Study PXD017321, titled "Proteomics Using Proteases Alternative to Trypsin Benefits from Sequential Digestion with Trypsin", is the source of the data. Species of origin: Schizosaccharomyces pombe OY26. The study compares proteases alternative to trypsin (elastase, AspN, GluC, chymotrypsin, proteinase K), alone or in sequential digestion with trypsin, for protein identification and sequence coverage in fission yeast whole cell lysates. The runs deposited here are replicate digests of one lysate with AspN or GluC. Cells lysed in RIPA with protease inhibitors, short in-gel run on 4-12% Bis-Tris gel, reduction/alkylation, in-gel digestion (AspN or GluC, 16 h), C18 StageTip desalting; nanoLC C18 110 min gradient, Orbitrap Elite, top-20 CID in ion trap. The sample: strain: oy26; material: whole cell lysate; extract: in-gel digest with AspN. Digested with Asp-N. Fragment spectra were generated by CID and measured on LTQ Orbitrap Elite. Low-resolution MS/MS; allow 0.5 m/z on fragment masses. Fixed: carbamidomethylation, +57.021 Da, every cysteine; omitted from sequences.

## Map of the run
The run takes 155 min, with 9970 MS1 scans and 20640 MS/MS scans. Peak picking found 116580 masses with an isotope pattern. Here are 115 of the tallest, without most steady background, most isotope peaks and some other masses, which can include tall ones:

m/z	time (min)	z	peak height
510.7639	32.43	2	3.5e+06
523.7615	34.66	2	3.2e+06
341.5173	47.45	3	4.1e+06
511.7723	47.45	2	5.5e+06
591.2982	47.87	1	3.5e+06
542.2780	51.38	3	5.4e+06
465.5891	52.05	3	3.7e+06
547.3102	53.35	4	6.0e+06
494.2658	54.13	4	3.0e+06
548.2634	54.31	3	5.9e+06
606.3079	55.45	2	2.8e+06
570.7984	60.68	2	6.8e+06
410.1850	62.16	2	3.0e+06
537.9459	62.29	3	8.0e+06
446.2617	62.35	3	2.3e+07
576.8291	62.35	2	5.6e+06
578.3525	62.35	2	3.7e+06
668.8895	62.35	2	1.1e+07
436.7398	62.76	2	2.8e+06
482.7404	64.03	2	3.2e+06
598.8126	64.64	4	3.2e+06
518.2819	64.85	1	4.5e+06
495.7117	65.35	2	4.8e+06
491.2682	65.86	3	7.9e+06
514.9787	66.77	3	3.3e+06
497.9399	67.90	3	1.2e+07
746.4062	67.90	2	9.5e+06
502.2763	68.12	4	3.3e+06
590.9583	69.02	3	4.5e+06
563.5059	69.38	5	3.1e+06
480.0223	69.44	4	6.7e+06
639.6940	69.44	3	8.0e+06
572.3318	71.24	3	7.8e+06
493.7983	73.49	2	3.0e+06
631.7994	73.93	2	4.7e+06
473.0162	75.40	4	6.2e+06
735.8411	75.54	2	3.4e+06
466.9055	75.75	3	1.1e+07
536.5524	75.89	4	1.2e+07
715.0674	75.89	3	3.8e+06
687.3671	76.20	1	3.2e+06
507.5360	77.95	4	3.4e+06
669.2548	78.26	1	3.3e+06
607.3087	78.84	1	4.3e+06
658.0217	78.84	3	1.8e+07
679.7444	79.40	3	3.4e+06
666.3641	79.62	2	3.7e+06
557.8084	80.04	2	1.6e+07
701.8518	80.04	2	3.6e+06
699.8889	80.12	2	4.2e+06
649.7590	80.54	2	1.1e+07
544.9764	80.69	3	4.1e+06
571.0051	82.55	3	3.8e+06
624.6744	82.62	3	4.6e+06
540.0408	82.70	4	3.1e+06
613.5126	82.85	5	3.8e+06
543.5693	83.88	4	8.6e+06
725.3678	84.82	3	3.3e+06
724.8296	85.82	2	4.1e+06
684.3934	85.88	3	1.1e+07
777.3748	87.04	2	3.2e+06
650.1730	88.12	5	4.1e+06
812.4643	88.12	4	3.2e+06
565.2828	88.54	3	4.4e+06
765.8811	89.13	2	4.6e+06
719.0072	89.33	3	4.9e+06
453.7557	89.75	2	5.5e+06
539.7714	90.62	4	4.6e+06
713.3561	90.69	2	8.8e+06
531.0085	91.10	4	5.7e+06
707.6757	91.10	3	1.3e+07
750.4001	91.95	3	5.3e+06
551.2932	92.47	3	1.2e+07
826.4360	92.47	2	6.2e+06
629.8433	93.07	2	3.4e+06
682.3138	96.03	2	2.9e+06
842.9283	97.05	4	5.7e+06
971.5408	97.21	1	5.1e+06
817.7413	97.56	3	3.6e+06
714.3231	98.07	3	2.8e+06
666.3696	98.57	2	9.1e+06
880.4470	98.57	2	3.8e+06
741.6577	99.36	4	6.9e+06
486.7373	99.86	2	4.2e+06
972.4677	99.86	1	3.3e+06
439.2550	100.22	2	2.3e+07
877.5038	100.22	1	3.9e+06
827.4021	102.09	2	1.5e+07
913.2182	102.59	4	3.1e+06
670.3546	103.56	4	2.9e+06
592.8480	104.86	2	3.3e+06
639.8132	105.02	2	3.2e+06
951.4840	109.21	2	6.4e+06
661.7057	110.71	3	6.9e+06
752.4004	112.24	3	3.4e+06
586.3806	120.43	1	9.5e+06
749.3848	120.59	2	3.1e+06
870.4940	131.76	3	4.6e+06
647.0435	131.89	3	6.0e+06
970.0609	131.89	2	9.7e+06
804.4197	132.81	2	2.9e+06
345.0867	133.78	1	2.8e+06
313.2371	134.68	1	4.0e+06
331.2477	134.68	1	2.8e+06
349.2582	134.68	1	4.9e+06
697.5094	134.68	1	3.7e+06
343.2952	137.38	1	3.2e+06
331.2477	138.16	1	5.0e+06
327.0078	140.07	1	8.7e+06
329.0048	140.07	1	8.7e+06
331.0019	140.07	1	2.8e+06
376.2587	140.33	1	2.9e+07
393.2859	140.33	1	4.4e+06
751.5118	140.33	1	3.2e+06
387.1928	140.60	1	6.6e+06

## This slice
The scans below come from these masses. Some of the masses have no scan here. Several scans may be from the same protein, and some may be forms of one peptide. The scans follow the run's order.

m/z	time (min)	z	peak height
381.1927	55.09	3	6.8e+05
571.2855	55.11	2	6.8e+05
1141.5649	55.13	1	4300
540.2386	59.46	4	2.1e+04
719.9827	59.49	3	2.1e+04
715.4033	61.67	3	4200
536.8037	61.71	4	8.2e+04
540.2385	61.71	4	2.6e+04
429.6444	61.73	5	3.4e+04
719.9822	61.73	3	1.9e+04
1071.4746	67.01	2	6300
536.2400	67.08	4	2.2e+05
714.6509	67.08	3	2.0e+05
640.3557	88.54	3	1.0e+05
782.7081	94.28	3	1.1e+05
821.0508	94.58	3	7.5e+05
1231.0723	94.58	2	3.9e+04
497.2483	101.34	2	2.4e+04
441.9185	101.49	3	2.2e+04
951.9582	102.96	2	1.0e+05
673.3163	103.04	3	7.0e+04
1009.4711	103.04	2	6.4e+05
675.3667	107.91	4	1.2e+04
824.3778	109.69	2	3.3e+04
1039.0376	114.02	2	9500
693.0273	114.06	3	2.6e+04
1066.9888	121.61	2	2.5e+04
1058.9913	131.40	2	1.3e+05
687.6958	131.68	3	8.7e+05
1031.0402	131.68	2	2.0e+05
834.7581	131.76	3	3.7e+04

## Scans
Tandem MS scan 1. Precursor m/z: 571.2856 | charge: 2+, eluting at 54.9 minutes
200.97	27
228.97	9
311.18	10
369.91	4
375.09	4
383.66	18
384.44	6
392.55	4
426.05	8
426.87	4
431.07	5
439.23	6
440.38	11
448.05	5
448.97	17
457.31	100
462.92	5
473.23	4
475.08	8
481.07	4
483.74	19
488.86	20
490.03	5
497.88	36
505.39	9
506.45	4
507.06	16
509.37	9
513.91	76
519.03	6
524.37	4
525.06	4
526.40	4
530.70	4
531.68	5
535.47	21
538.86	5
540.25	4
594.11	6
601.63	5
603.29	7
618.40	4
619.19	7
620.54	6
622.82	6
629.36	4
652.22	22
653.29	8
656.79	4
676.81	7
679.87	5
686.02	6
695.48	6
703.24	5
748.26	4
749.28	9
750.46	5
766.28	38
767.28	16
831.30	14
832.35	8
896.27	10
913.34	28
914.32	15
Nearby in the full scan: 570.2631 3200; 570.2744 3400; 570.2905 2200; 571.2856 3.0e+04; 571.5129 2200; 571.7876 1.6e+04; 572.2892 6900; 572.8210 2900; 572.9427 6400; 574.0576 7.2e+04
Ranked matches:
#1 DIFNGRKYE	confident, 99%
Fragment matches:
200.97	a2
228.97	b2
311.18	y2
383.66	y6 2+
439.23	y3
457.31	y7 2+
497.88	b8 2+
513.91	y8 2+
652.22	y5
653.29	y5 isotope
703.24	b6
748.26	y6-H2O
749.28	y6-NH3
750.46	y6-NH3 isotope
766.28	y6
767.28	y6 isotope
831.30	b7
832.35	b7 isotope
896.27	y7-NH3
913.34	y7
914.32	y7 isotope

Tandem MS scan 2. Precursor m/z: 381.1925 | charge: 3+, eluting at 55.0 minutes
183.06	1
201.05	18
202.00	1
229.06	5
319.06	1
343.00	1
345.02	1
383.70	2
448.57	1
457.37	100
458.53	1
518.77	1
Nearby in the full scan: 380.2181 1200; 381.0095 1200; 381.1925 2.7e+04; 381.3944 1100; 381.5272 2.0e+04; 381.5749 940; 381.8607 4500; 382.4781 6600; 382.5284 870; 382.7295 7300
Ranked matches:
#1 DIFNGRKYE	fairly confident, 90%
Fragment matches:
201.05	a2
229.06	b2
457.37	y7 2+

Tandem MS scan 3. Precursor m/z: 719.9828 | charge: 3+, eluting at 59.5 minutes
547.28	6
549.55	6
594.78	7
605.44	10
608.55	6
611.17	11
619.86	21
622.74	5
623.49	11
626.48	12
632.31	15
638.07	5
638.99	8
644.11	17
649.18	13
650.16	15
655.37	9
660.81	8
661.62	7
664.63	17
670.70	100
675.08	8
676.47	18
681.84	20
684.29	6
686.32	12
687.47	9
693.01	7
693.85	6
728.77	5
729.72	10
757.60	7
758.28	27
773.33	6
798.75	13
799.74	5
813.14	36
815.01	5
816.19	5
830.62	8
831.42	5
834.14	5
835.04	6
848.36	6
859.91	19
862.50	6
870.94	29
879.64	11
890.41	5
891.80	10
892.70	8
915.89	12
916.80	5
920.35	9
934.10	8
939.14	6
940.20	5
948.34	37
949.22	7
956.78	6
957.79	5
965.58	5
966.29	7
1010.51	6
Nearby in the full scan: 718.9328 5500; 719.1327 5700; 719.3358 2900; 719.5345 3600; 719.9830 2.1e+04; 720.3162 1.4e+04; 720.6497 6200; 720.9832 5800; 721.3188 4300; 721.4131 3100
Ranked matches:
#1 DIFNGRKYEDM[Oxidation]SPSTHNM	confident, 98%
Fragment matches:
547.28	b5
619.86	b10 2+
670.70	b17 3+
686.32	y6
773.33	y7
879.64	b15 2+
891.80	y15 2+
920.35	y8
948.34	b16 2+

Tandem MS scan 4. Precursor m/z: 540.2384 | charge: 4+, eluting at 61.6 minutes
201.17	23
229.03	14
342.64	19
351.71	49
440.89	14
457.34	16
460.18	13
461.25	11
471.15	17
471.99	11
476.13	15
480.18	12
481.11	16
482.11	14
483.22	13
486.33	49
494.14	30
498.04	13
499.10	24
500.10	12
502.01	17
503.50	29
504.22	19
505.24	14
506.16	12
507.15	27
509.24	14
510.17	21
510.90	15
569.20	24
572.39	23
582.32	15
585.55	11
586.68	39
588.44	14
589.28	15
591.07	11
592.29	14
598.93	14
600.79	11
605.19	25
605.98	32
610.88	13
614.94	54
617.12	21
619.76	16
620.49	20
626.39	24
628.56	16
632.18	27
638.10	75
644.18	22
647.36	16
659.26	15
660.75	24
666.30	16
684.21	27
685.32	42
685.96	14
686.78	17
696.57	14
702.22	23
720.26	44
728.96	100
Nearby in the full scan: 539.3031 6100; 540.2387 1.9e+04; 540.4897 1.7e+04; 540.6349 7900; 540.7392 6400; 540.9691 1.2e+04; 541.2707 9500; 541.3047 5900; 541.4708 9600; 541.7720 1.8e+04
Ranked matches:
#1 DIFNGRKYEDMSPSTHNM[Oxidation]	fairly confident, 90%
Fragment matches:
229.03	b2
351.71	y6 2+
486.33	b12 3+ or y12 3+
605.19	y5
619.76	b10 2+
702.22	y6
728.96	b12 2+

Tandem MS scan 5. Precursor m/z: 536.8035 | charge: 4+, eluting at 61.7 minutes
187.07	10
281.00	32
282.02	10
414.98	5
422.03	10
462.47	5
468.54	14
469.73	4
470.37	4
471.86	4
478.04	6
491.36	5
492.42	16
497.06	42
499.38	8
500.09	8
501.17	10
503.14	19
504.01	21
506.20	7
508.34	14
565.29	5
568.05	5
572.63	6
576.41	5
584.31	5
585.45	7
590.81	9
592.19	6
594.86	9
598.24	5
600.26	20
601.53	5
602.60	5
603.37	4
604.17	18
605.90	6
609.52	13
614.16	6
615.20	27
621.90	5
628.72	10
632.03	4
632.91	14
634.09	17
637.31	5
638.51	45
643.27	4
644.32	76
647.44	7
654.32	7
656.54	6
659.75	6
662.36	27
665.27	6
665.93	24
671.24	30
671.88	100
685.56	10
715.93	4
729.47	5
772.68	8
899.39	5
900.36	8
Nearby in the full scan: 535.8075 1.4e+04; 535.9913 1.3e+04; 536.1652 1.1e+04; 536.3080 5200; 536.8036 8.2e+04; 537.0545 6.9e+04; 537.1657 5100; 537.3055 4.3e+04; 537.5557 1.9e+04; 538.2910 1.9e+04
Ranked matches:
#1 DVSKLERIGAHSHIKGIGLN	confident, 99%
Fragment matches:
187.07	a2
584.31	y6-NH3
594.86	b11-H2O 2+
601.53	y6
604.17	b11 2+
638.51	b12-H2O 2+
644.32	y18 3+
647.44	b12 2+
654.32	b6-H2O
671.88	b19 3+
715.93	b13 2+
772.68	b14 2+

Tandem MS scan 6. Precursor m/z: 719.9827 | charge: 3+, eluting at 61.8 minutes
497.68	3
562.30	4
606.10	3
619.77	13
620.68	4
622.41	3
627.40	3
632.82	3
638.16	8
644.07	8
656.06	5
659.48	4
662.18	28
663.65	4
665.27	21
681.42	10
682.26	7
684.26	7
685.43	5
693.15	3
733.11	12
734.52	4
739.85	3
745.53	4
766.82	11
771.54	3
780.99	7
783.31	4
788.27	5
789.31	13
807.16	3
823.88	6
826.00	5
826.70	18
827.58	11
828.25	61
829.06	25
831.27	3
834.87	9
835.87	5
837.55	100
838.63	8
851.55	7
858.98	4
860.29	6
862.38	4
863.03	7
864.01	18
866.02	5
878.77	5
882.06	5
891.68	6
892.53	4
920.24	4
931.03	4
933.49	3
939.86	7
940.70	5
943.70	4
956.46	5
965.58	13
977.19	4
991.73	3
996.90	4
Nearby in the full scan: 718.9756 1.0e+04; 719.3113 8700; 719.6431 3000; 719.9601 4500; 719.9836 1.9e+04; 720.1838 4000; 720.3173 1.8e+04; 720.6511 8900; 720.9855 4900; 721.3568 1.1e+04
Ranked matches:
#1 DIFNGRKYEDMSPSTHNM[Oxidation]	fairly confident, 95%
Fragment matches:
619.77	b10 2+
665.27	b17 3+
789.31	y7
834.87	y14 2+
965.58	y16 2+

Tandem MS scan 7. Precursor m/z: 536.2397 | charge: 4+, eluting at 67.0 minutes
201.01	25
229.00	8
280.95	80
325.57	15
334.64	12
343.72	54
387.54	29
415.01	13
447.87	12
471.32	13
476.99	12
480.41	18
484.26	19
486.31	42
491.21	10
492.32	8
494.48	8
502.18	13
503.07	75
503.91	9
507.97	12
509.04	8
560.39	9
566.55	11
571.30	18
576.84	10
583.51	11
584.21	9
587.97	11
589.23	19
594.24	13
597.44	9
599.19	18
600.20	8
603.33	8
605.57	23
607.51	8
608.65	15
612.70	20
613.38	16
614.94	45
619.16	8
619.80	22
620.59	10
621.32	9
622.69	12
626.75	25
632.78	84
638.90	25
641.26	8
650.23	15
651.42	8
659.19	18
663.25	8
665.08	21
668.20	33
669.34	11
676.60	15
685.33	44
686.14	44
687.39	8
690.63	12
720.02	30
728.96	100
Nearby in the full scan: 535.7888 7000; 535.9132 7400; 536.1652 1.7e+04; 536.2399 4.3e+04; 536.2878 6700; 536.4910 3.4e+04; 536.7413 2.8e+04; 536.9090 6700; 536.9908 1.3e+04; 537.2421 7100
Compared with scan 4, the neutral mass is about 15.99 Da lighter. The peaks in common include scan 4's b2, b10 2+ and b12 2+. Shifted by that mass, divided by the ion's charge: that scan's y5 to 589.23, y6 to 686.14, y6 2+ to 343.72.
Ranked matches:
#1 DIFNGRKYEDMSPSTHNM	confident, 99%
Fragment matches:
229.00	b2
343.72	y6 2+
486.31	b12 3+
502.18	y4
589.23	y5
619.80	b10 2+
685.33	b11 2+
686.14	y6
728.96	b12 2+

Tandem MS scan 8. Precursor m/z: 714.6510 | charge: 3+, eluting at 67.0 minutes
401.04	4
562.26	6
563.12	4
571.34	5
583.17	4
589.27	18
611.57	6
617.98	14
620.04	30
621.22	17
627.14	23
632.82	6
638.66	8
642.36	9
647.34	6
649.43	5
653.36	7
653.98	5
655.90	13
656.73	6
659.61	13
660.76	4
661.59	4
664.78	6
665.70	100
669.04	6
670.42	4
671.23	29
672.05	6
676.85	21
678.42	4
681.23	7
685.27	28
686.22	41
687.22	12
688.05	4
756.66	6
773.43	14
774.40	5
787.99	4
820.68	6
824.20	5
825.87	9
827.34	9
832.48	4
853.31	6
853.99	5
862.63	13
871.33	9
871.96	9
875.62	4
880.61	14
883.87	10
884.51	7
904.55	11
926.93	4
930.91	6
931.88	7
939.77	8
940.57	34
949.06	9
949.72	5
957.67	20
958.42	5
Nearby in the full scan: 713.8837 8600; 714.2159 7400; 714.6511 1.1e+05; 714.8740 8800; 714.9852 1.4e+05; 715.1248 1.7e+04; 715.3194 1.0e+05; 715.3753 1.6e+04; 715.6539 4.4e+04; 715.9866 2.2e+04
Same neutral mass as scan 7, in a different charge state and at about the same time. Recurring here: that scan's b10 2+, y5 and y6.
Ranked matches:
#1 DIFNGRKYEDMSPSTHNM	confident, 99%
Fragment matches:
589.27	y5
620.04	b10 2+
627.14	b16 3+
685.27	b11 2+ or b6-H2O
686.22	y6
687.22	y6 isotope
773.43	y7
774.40	y7 isotope
827.34	y14 2+
862.63	b15-H2O 2+
871.33	b15 2+
883.87	y15 2+
904.55	y8
957.67	y16 2+

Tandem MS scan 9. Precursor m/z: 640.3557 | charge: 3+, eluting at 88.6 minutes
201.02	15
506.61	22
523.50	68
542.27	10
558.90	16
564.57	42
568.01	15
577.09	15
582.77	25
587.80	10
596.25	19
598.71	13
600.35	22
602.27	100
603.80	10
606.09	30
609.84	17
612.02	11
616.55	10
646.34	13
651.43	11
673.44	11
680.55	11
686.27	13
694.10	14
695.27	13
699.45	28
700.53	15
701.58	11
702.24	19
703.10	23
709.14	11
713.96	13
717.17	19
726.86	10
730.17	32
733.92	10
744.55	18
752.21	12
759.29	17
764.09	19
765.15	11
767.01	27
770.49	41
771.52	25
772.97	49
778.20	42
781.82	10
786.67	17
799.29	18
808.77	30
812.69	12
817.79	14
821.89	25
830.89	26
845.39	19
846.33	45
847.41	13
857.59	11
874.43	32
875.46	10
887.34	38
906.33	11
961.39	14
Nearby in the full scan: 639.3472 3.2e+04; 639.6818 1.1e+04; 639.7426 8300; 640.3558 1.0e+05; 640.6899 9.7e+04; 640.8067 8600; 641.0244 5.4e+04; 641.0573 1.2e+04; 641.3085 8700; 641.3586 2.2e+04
Ranked matches:
#1 DLGTKMIDSLTKEKVLAG	confident, 99%
Fragment matches:
523.50	y10 2+
564.57	y16 3+
602.27	y17 3+
616.55	y6
646.34	b6
703.10	y13 2+
717.17	b13 2+
744.55	y7
759.29	b7
767.01	y14 2+
817.79	y15 2+
845.39	y8
846.33	y16 2+
874.43	b8
875.46	b8 isotope
887.34	b16 2+
961.39	b9

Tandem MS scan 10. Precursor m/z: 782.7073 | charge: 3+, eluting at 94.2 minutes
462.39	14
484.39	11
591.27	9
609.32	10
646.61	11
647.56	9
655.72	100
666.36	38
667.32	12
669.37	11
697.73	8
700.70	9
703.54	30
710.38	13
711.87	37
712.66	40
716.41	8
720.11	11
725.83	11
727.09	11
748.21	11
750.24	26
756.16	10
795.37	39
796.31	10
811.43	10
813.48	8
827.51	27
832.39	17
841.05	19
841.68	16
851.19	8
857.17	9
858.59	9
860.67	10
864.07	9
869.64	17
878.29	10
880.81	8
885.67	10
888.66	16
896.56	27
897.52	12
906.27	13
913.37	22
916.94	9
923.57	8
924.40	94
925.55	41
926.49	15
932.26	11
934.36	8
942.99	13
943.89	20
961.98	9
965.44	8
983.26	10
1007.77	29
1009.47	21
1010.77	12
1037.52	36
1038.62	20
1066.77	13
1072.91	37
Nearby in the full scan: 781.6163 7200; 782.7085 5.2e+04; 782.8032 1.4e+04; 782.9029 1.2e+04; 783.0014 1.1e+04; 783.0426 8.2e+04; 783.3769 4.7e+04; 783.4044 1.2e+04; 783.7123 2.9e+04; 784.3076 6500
Ranked matches:
#1 DVRLPEGELGNEIEEGFEEGK	confident, 99%
Fragment matches:
462.39	y4
484.39	b4
591.27	y5-H2O or b11 2+
609.32	y5
655.72	b12 2+
666.36	y6
667.32	y6 isotope
669.37	y12 2+
710.38	b6
711.87	b13 2+
725.83	y13 2+
795.37	y7
796.31	y7 isotope
841.05	b15 2+
869.64	b16 2+
896.56	b8
897.52	b8 isotope
924.40	y8
925.55	y8 isotope
942.99	b17 2+
1007.77	b18 2+
1037.52	y9
1038.62	y9 isotope
1066.77	y19 2+

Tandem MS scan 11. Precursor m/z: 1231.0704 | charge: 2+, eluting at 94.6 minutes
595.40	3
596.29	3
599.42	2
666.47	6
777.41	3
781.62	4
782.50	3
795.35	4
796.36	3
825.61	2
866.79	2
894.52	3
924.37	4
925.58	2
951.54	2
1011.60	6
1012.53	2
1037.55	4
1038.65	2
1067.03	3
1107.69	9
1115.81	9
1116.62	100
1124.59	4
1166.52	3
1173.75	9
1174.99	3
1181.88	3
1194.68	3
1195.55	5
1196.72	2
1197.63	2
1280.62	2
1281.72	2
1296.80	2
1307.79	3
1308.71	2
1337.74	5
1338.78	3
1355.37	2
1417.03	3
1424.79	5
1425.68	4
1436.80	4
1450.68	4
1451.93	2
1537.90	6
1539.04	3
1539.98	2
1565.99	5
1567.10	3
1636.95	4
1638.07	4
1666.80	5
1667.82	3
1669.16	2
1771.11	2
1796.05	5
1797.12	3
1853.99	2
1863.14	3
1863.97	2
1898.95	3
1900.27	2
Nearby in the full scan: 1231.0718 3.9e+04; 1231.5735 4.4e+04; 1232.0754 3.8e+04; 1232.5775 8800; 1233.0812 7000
Against scan 10, this peptide measures about 115.03 Da heavier. The peaks in common include that scan's y6, y7, y8 and y9. Shifted by that mass: that scan's b4 to 599.42 (b5 here), b6 to 825.61 (b7 here), b8 to 1011.60 (b9 here).
Ranked matches:
#1 DDVRLPEGELGNEIEEGFEEGK	confident, 99%
Fragment matches:
599.42	b5
666.47	y6
777.41	y7-H2O
795.35	y7
796.36	y7 isotope
825.61	b7
924.37	y8
1011.60	b9
1012.53	b9 isotope
1037.55	y9
1038.65	y9 isotope
1107.69	b10-NH3
1115.81	y20 2+
1124.59	b10
1166.52	y10
1173.75	y21 2+
1181.88	b11
1280.62	y11
1337.74	y12
1338.78	y12 isotope
1424.79	b13
1425.68	b13 isotope
1450.68	y13
1537.90	b14
1539.04	b14 isotope
1636.95	y15
1638.07	y15 isotope
1666.80	b15
1667.82	b15 isotope
1796.05	b16
1797.12	b16 isotope

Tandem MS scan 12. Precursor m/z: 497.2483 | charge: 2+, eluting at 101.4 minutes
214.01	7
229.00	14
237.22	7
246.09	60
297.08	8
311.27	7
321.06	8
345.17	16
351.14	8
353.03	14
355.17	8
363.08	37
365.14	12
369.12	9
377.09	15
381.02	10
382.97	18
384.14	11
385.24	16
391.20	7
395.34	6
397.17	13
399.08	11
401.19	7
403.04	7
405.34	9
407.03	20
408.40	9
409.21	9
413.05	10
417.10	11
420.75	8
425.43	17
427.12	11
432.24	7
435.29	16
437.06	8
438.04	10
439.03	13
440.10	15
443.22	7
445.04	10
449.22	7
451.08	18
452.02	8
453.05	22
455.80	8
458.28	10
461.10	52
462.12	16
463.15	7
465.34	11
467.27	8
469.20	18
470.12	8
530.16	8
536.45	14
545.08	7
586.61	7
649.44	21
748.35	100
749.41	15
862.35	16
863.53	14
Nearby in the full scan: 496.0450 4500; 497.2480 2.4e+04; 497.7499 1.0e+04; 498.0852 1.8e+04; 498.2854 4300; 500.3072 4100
Ranked matches:
#1 DEYQLVNI	fairly confident, 95%
Fragment matches:
246.09	y2
345.17	y3
458.28	y4
748.35	b6
749.41	y6
862.35	b7

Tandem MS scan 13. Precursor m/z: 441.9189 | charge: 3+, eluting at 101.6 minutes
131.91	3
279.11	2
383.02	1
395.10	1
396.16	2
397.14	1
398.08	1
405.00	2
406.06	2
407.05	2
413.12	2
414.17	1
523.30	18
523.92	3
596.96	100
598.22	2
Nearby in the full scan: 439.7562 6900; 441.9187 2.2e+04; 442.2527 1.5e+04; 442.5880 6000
Ranked matches:
#1 DIRRVYELFL	tentative, 60%
Fragment matches:
131.91	y1
279.11	y2
523.30	b8 2+ or b4-H2O
596.96	b9 2+

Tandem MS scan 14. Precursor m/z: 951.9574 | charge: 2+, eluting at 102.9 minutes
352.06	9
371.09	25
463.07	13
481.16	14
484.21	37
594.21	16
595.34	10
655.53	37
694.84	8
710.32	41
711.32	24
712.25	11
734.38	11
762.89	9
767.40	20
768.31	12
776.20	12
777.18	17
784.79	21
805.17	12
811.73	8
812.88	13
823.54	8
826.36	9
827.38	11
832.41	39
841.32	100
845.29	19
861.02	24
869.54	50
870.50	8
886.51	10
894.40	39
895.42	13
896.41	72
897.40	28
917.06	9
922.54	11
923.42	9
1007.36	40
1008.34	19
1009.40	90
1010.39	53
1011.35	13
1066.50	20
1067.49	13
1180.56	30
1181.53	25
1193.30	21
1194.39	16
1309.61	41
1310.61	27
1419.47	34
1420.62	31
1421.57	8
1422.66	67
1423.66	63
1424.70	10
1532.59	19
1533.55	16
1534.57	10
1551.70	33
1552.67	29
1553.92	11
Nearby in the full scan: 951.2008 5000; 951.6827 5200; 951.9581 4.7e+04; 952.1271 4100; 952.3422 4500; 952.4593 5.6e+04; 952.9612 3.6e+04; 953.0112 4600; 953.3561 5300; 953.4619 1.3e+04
Against scan 10, this peptide measures about 443.20 Da lighter. The peaks in common include scan 10's b4, b6, b8, b12 2+ and b16 2+. Shifted by that mass: that scan's y7 to 352.06 (y3 here), y8 to 481.16 (y4 here), y9 to 594.21 (y5 here).
Ranked matches:
#1 DVRLPEGELGNEIEEGF	confident, 99%
Fragment matches:
352.06	y3
371.09	b3
463.07	y4-H2O
481.16	y4
484.21	b4
594.21	y5
655.53	b12 2+
710.32	b6
711.32	b6 isotope
767.40	b7
768.31	b7 isotope
869.54	b16 2+
894.40	y8
895.42	y8 isotope
896.41	b8
897.40	b8 isotope
1007.36	y9
1008.34	y9 isotope
1009.40	b9
1010.39	b9 isotope
1066.50	b10
1067.49	b10 isotope
1180.56	b11
1181.53	b11 isotope
1309.61	b12
1310.61	b12 isotope
1419.47	y13
1420.62	y13 isotope
1422.66	b13
1423.66	b13 isotope
1532.59	y14
1533.55	y14 isotope
1551.70	b14
1552.67	b14 isotope

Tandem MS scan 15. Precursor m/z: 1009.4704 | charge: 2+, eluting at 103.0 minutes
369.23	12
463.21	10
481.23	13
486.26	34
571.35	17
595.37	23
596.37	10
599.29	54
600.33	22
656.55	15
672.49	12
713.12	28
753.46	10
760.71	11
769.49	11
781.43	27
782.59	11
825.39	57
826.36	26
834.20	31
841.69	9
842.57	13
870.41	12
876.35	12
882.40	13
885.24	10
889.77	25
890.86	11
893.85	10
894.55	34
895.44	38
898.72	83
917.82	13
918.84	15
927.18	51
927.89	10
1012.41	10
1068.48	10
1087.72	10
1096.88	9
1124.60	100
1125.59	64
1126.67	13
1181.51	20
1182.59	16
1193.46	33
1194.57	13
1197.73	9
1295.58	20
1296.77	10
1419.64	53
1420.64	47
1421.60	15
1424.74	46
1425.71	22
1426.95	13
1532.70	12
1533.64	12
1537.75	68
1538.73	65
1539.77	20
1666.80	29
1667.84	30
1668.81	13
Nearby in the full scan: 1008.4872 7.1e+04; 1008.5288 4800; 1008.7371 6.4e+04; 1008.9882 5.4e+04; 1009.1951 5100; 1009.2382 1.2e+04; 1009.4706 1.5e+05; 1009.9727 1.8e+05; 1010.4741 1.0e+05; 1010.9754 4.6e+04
Compared with scan 14, the neutral mass is about 115.03 Da heavier. The peaks in common include that scan's y4, y13 and y14. Moved by the same mass: scan 14's b3 to 486.26 (b4 here), b4 to 599.29 (b5 here), b6 to 825.39 (b7 here), b7 to 882.40 (b8 here), b9 to 1124.60 (b10 here).
Ranked matches:
#1 DDVRLPEGELGNEIEEGF	confident, 99%
Fragment matches:
463.21	y4-H2O
481.23	y4
486.26	b4
571.35	a5
599.29	b5
600.33	b5 isotope
769.49	b14 2+
825.39	b7
826.36	b7 isotope
834.20	b15 2+
876.35	y8-H2O
882.40	b8
894.55	y8 or y16 2+
898.72	b16 2+
927.18	b17 2+
1124.60	b10
1125.59	b10 isotope
1181.51	b11
1182.59	b11 isotope
1193.46	y11
1194.57	y11 isotope
1295.58	b12
1296.77	b12 isotope
1419.64	y13
1420.64	y13 isotope
1424.74	b13
1425.71	b13 isotope
1532.70	y14
1533.64	y14 isotope
1537.75	b14
1538.73	b14 isotope
1666.80	b15
1667.84	b15 isotope

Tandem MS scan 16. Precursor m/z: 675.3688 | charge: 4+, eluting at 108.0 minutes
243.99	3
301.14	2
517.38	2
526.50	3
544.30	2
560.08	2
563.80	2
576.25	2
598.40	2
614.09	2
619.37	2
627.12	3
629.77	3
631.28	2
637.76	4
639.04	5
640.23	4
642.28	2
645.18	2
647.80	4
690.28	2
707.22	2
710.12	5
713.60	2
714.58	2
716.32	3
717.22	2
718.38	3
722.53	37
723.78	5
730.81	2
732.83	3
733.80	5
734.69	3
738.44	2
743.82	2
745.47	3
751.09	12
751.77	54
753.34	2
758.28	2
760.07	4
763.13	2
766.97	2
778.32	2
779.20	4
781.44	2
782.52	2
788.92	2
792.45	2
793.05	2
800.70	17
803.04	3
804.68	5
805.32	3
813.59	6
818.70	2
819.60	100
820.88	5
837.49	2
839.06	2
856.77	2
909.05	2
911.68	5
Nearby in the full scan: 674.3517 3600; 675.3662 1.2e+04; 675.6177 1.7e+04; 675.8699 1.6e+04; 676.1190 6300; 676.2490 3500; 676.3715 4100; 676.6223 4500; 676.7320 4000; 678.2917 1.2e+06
Ranked matches: no confident match

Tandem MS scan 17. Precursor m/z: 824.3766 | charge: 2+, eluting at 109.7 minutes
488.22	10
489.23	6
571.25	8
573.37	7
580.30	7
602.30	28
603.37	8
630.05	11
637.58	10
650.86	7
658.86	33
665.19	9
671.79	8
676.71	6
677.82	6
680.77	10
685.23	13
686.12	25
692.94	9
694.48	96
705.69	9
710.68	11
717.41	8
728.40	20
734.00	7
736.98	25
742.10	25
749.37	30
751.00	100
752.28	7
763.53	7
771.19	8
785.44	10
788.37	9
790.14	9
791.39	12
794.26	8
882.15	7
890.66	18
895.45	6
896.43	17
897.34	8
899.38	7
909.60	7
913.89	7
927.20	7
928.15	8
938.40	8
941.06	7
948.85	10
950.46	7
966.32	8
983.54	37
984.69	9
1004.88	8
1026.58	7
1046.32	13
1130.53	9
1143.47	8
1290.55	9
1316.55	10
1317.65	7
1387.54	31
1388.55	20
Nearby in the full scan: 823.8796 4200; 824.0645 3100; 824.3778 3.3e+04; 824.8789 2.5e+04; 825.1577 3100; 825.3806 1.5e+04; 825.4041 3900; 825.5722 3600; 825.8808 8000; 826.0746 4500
Ranked matches:
#1 DIECFSFFNRALE	confident, 99%
Fragment matches:
488.22	y4
602.30	y5
603.37	y5 isotope
658.86	b10 2+
665.19	b5
694.48	b11 2+
749.37	y6
751.00	b12 2+
752.28	b6
896.43	y7
897.34	y7 isotope
899.38	b7
983.54	y8
984.69	y8 isotope
1046.32	b8
1130.53	y9
1143.47	b9-NH3
1290.55	y10
1316.55	b10
1317.65	b10 isotope
1387.54	b11
1388.55	b11 isotope

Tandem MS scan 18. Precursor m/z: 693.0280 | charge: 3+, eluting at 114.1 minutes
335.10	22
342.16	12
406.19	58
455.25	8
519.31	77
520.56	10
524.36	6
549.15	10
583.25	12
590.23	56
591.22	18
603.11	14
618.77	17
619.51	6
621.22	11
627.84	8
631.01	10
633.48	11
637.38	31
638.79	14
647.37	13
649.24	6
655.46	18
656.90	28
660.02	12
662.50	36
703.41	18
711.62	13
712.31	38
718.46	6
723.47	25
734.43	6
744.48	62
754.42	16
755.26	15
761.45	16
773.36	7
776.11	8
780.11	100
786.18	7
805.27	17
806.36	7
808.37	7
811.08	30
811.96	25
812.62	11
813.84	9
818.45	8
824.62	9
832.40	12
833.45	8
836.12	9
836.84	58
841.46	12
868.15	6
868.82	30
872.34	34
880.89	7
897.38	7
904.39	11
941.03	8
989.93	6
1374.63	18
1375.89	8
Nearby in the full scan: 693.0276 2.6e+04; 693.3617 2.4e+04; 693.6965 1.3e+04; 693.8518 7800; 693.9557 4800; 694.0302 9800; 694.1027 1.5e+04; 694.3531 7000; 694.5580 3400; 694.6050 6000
Ranked matches:
#1 DLIITVVSAM[Oxidation]GEEIALACR	confident, 99%
Fragment matches:
335.10	y2
342.16	b3
406.19	y3
455.25	b4
519.31	y4
583.25	y10 2+
590.23	y5
591.22	y5 isotope
618.77	y11 2+
637.38	b6-H2O
655.46	b6
662.50	y12 2+
703.41	y6
712.31	y13 2+
744.48	b14 2+
754.42	b7
761.45	y14 2+
780.11	b15 2+
832.40	y7
833.45	y7 isotope
836.84	b16 2+
841.46	b8
868.82	y16 2+
872.34	b17 2+
1374.63	b13

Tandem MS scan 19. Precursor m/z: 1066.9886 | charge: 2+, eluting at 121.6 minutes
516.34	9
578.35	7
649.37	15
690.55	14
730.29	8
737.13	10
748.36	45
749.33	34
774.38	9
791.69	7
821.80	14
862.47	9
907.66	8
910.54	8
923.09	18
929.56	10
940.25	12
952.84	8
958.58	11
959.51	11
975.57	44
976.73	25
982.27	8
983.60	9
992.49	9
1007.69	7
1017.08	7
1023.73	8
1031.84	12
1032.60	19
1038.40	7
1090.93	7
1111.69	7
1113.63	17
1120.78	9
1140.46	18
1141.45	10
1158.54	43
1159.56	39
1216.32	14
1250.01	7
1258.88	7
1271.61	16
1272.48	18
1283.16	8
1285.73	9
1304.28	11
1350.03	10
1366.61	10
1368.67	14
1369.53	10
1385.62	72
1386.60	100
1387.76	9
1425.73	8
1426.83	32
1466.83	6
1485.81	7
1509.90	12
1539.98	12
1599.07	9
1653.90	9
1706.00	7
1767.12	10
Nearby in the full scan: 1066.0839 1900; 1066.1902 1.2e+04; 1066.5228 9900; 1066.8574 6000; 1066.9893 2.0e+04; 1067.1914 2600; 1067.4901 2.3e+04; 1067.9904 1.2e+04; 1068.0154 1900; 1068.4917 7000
Relative to scan 12, the neutral mass is about 1139.48 Da heavier. Recurring here: that scan's b6 and b7. Moved by the same mass: scan 12's y2 to 1385.62 (y12 here).
Ranked matches:
#1 DEYQLVNIDDGYLNLM[Oxidation]TT	fairly confident, 90%
Fragment matches:
578.35	y5-NH3
649.37	b5
730.29	b6-H2O
748.36	b6
862.47	b7
910.54	y8-H2O
958.58	b8-NH3
975.57	b8
976.73	b8 isotope
1140.46	y10-H2O
1158.54	y10
1159.56	y10 isotope
1271.61	y11
1368.67	y12-NH3
1369.53	y12-NH3 isotope
1385.62	y12
1425.73	b12
1466.83	y13-H2O

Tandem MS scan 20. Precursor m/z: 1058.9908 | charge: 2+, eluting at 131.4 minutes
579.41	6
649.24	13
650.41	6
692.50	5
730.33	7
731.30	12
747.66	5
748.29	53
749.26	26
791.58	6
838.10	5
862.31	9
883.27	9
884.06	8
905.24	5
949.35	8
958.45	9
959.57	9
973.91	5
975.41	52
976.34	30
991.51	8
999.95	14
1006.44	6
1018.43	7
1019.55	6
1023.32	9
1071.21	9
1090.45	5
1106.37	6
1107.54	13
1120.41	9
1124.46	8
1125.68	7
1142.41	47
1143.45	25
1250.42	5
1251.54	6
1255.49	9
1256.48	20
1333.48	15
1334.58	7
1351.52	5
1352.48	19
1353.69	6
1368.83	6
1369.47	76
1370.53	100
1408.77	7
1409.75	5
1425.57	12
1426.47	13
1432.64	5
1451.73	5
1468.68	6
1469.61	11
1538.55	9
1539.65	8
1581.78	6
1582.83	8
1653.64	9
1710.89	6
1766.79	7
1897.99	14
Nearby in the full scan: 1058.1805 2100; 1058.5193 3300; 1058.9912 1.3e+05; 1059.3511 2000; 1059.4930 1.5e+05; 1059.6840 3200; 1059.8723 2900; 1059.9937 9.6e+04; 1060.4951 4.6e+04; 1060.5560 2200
Relative to scan 19, this peptide measures about 16.00 Da lighter. The peaks in common include scan 19's b5, b6, b7, b8 and b12. Shifted by that mass: that scan's y10 to 1142.41, y11 to 1255.49, y12 to 1369.47.
Ranked matches:
#1 DEYQLVNIDDGYLNLMTT	fairly confident, 90%
Fragment matches:
579.41	y5
649.24	b5
650.41	b5 isotope
692.50	y6
730.33	b6-H2O
731.30	b6-NH3
748.29	b6
749.26	b6 isotope
862.31	b7
958.45	b8-NH3
975.41	b8
976.34	b8 isotope
1090.45	b9
1124.46	y10-H2O
1142.41	y10
1143.45	y10 isotope
1255.49	y11
1351.52	y12-H2O
1352.48	y12-NH3
1369.47	y12
1425.57	b12
1426.47	b12 isotope
1451.73	y13-NH3
1468.68	y13
1538.55	b13
1539.65	b13 isotope
1581.78	y14
1582.83	y14 isotope

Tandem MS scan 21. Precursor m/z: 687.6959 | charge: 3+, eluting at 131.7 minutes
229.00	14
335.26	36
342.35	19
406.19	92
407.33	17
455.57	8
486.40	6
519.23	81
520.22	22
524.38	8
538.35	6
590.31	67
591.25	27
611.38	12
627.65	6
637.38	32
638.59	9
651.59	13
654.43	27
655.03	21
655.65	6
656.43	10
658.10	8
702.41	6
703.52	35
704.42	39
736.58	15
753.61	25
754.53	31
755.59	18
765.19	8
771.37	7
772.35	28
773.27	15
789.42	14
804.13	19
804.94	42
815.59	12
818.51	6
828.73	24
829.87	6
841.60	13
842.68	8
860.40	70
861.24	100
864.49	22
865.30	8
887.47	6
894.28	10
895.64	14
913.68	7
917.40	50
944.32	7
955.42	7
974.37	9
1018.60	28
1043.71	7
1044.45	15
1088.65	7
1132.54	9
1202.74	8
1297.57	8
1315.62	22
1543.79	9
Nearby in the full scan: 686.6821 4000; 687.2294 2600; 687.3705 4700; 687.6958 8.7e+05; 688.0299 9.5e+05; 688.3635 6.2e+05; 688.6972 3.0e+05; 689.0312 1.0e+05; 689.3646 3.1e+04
Compared with scan 18, the neutral mass is about 16.00 Da lighter. Shared peaks include that scan's b4, b7, b8, y2, y3, y4, y5 and y6. Shifted by that mass, divided by the ion's charge: that scan's b15 2+ to 772.35, b16 2+ to 828.73, y12 2+ to 654.43, y14 2+ to 753.61, y16 2+ to 860.40.
Ranked matches:
#1 DLIITVVSAMGEEIALACR	confident, 99%
Fragment matches:
229.00	b2
335.26	y2
342.35	b3
406.19	y3
407.33	y3 isotope
455.57	b4
519.23	y4
520.22	y4 isotope
538.35	b5-H2O
590.31	y5
591.25	y5 isotope
637.38	b6-H2O
654.43	y12 2+
703.52	y6
736.58	b14 2+ or b7-H2O
753.61	y14 2+
754.53	b7
755.59	b7 isotope
772.35	b15 2+
804.13	y15 2+
815.59	y7-NH3
828.73	b16 2+
841.60	b8
842.68	b8 isotope
860.40	y16 2+
917.40	y17 2+
1018.60	y9
1043.71	b10
1132.54	y10-NH3
1202.74	y11-H2O

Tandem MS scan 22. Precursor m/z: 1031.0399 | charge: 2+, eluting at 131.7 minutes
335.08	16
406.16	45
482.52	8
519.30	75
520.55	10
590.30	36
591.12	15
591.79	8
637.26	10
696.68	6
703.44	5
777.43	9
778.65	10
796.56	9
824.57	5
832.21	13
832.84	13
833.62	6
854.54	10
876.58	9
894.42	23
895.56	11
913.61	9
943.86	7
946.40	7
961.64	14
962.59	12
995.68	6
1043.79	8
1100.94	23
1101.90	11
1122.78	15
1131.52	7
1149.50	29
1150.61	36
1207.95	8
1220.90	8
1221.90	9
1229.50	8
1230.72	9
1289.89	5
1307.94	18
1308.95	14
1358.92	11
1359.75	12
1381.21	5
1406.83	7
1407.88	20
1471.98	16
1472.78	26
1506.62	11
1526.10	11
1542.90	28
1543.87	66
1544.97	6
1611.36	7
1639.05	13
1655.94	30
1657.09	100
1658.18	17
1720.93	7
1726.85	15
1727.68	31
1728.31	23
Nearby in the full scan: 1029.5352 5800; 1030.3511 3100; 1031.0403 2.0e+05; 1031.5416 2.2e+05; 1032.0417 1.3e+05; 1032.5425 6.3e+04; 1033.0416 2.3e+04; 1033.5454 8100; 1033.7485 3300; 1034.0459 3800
The same neutral mass as scan 21, at another charge and at about the same time. The peaks in common include scan 21's b10, y2, y3, y4, y5 and y6.
Ranked matches:
#1 DLIITVVSAMGEEIALACR	confident, 99%
Fragment matches:
335.08	y2
406.16	y3
519.30	y4
590.30	y5
591.12	y5 isotope
637.26	b6-H2O
703.44	y6
824.57	b8-NH3
961.64	y8
1043.79	b10
1131.52	y10-H2O
1149.50	y10
1229.50	b12
1289.89	y12-H2O
1358.92	b13
1406.83	y13
1471.98	b14
1542.90	b15
1655.94	b16
1726.85	b17

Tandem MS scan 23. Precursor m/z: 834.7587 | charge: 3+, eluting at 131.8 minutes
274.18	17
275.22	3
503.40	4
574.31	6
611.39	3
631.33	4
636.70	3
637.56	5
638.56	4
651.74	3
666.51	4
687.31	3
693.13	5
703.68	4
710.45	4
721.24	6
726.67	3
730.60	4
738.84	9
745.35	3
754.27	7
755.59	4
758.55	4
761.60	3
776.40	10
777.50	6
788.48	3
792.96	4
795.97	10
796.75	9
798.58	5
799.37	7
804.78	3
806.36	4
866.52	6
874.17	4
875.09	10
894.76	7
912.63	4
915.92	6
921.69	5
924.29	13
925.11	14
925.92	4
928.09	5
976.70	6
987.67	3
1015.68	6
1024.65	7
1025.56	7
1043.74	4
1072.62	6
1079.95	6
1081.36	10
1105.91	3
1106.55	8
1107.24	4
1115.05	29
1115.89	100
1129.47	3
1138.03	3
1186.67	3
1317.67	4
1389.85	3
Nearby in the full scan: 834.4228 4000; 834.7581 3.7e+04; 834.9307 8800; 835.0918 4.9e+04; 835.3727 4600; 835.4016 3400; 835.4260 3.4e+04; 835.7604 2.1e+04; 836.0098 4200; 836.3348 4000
Relative to scan 21, this peptide measures about 441.19 Da heavier. The peaks in common include scan 21's b10. Moved by the same mass, divided by the ion's charge: scan 21's y2 to 776.40 (y7 here), y12 2+ to 875.09 (y17 2+ here), y15 2+ to 1024.65 (y20 2+ here), y16 2+ to 1081.36 (y21 2+ here).
Ranked matches:
#1 DLIITVVSAMGEEIALACRDAPSA	fairly confident, 90%
Fragment matches:
274.18	y3
730.60	y14 2+
776.40	y7
777.50	y7 isotope
795.97	y15 2+
875.09	y17 2+
912.63	b9
924.29	y18 2+
1024.65	y20 2+
1043.74	b10
1081.36	y21 2+
1106.55	b21-NH3 2+ or b21-H2O 2+
1115.05	b21 2+

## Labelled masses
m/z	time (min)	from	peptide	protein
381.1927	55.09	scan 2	DIFNGRKYE	tif51b (or a close relative)
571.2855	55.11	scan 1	DIFNGRKYE	tif51b (or a close relative)
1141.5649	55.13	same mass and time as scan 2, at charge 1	DIFNGRKYE	tif51b (or a close relative)
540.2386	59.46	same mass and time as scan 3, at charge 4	DIFNGRKYEDM[Oxidation]SPSTHNM	tif51b (or a close relative)
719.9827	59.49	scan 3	DIFNGRKYEDM[Oxidation]SPSTHNM	tif51b (or a close relative)
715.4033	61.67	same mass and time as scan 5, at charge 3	DVSKLERIGAHSHIKGIGLN	rvb2
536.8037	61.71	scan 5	DVSKLERIGAHSHIKGIGLN	rvb2
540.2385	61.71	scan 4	DIFNGRKYEDMSPSTHNM[Oxidation]	tif51b (or a close relative)
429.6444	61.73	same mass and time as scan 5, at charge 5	DVSKLERIGAHSHIKGIGLN	rvb2
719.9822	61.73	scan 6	DIFNGRKYEDMSPSTHNM[Oxidation]	tif51b (or a close relative)
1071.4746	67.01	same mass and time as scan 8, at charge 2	DIFNGRKYEDMSPSTHNM	tif51b (or a close relative)
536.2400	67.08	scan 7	DIFNGRKYEDMSPSTHNM	tif51b (or a close relative)
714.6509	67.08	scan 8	DIFNGRKYEDMSPSTHNM	tif51b (or a close relative)
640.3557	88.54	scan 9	DLGTKMIDSLTKEKVLAG	rvb2
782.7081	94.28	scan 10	DVRLPEGELGNEIEEGFEEGK	tif51b
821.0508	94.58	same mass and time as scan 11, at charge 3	DDVRLPEGELGNEIEEGFEEGK	tif51b
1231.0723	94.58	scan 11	DDVRLPEGELGNEIEEGFEEGK	tif51b
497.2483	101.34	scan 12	DEYQLVNI	tif51b (or a close relative)
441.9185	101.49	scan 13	DIRRVYELFL (uncertain)	rvb2, if the peptide is right
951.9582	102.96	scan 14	DVRLPEGELGNEIEEGF	tif51b (or a close relative)
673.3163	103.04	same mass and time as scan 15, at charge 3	DDVRLPEGELGNEIEEGF	tif51b (or a close relative)
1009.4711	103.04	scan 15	DDVRLPEGELGNEIEEGF	tif51b (or a close relative)
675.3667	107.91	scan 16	unlabelled	-
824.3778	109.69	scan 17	DIECFSFFNRALE	rvb2
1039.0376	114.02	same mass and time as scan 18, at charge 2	DLIITVVSAM[Oxidation]GEEIALACR	tif51b
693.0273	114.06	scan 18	DLIITVVSAM[Oxidation]GEEIALACR	tif51b
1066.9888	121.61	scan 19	DEYQLVNIDDGYLNLM[Oxidation]TT	tif51b (or a close relative)
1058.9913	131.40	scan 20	DEYQLVNIDDGYLNLMTT	tif51b (or a close relative)
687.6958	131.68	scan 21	DLIITVVSAMGEEIALACR	tif51b
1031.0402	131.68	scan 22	DLIITVVSAMGEEIALACR	tif51b
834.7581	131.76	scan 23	DLIITVVSAMGEEIALACRDAPSA	tif51b

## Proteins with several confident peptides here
- Scans 1, 2, 3, 4, 6, 7, 8, 10, 11, 12, 14, 15, 18, 19, 20, 21, 22 and 23: 10 peptides of Eukaryotic translation initiation factor 5A-2 (tif51b, Q9UST4). These scans cover residues 76-93, 101-118 and 124-169 of its 169 residues. 6 of the peptides could also come from a close relative.
- Scans 5, 9 and 17: 3 peptides of RuvB-like helicase 2 (rvb2, O94692). These scans cover residues 10-29, 167-184 and 299-311 of its 465 residues. Scan 13 may belong here too.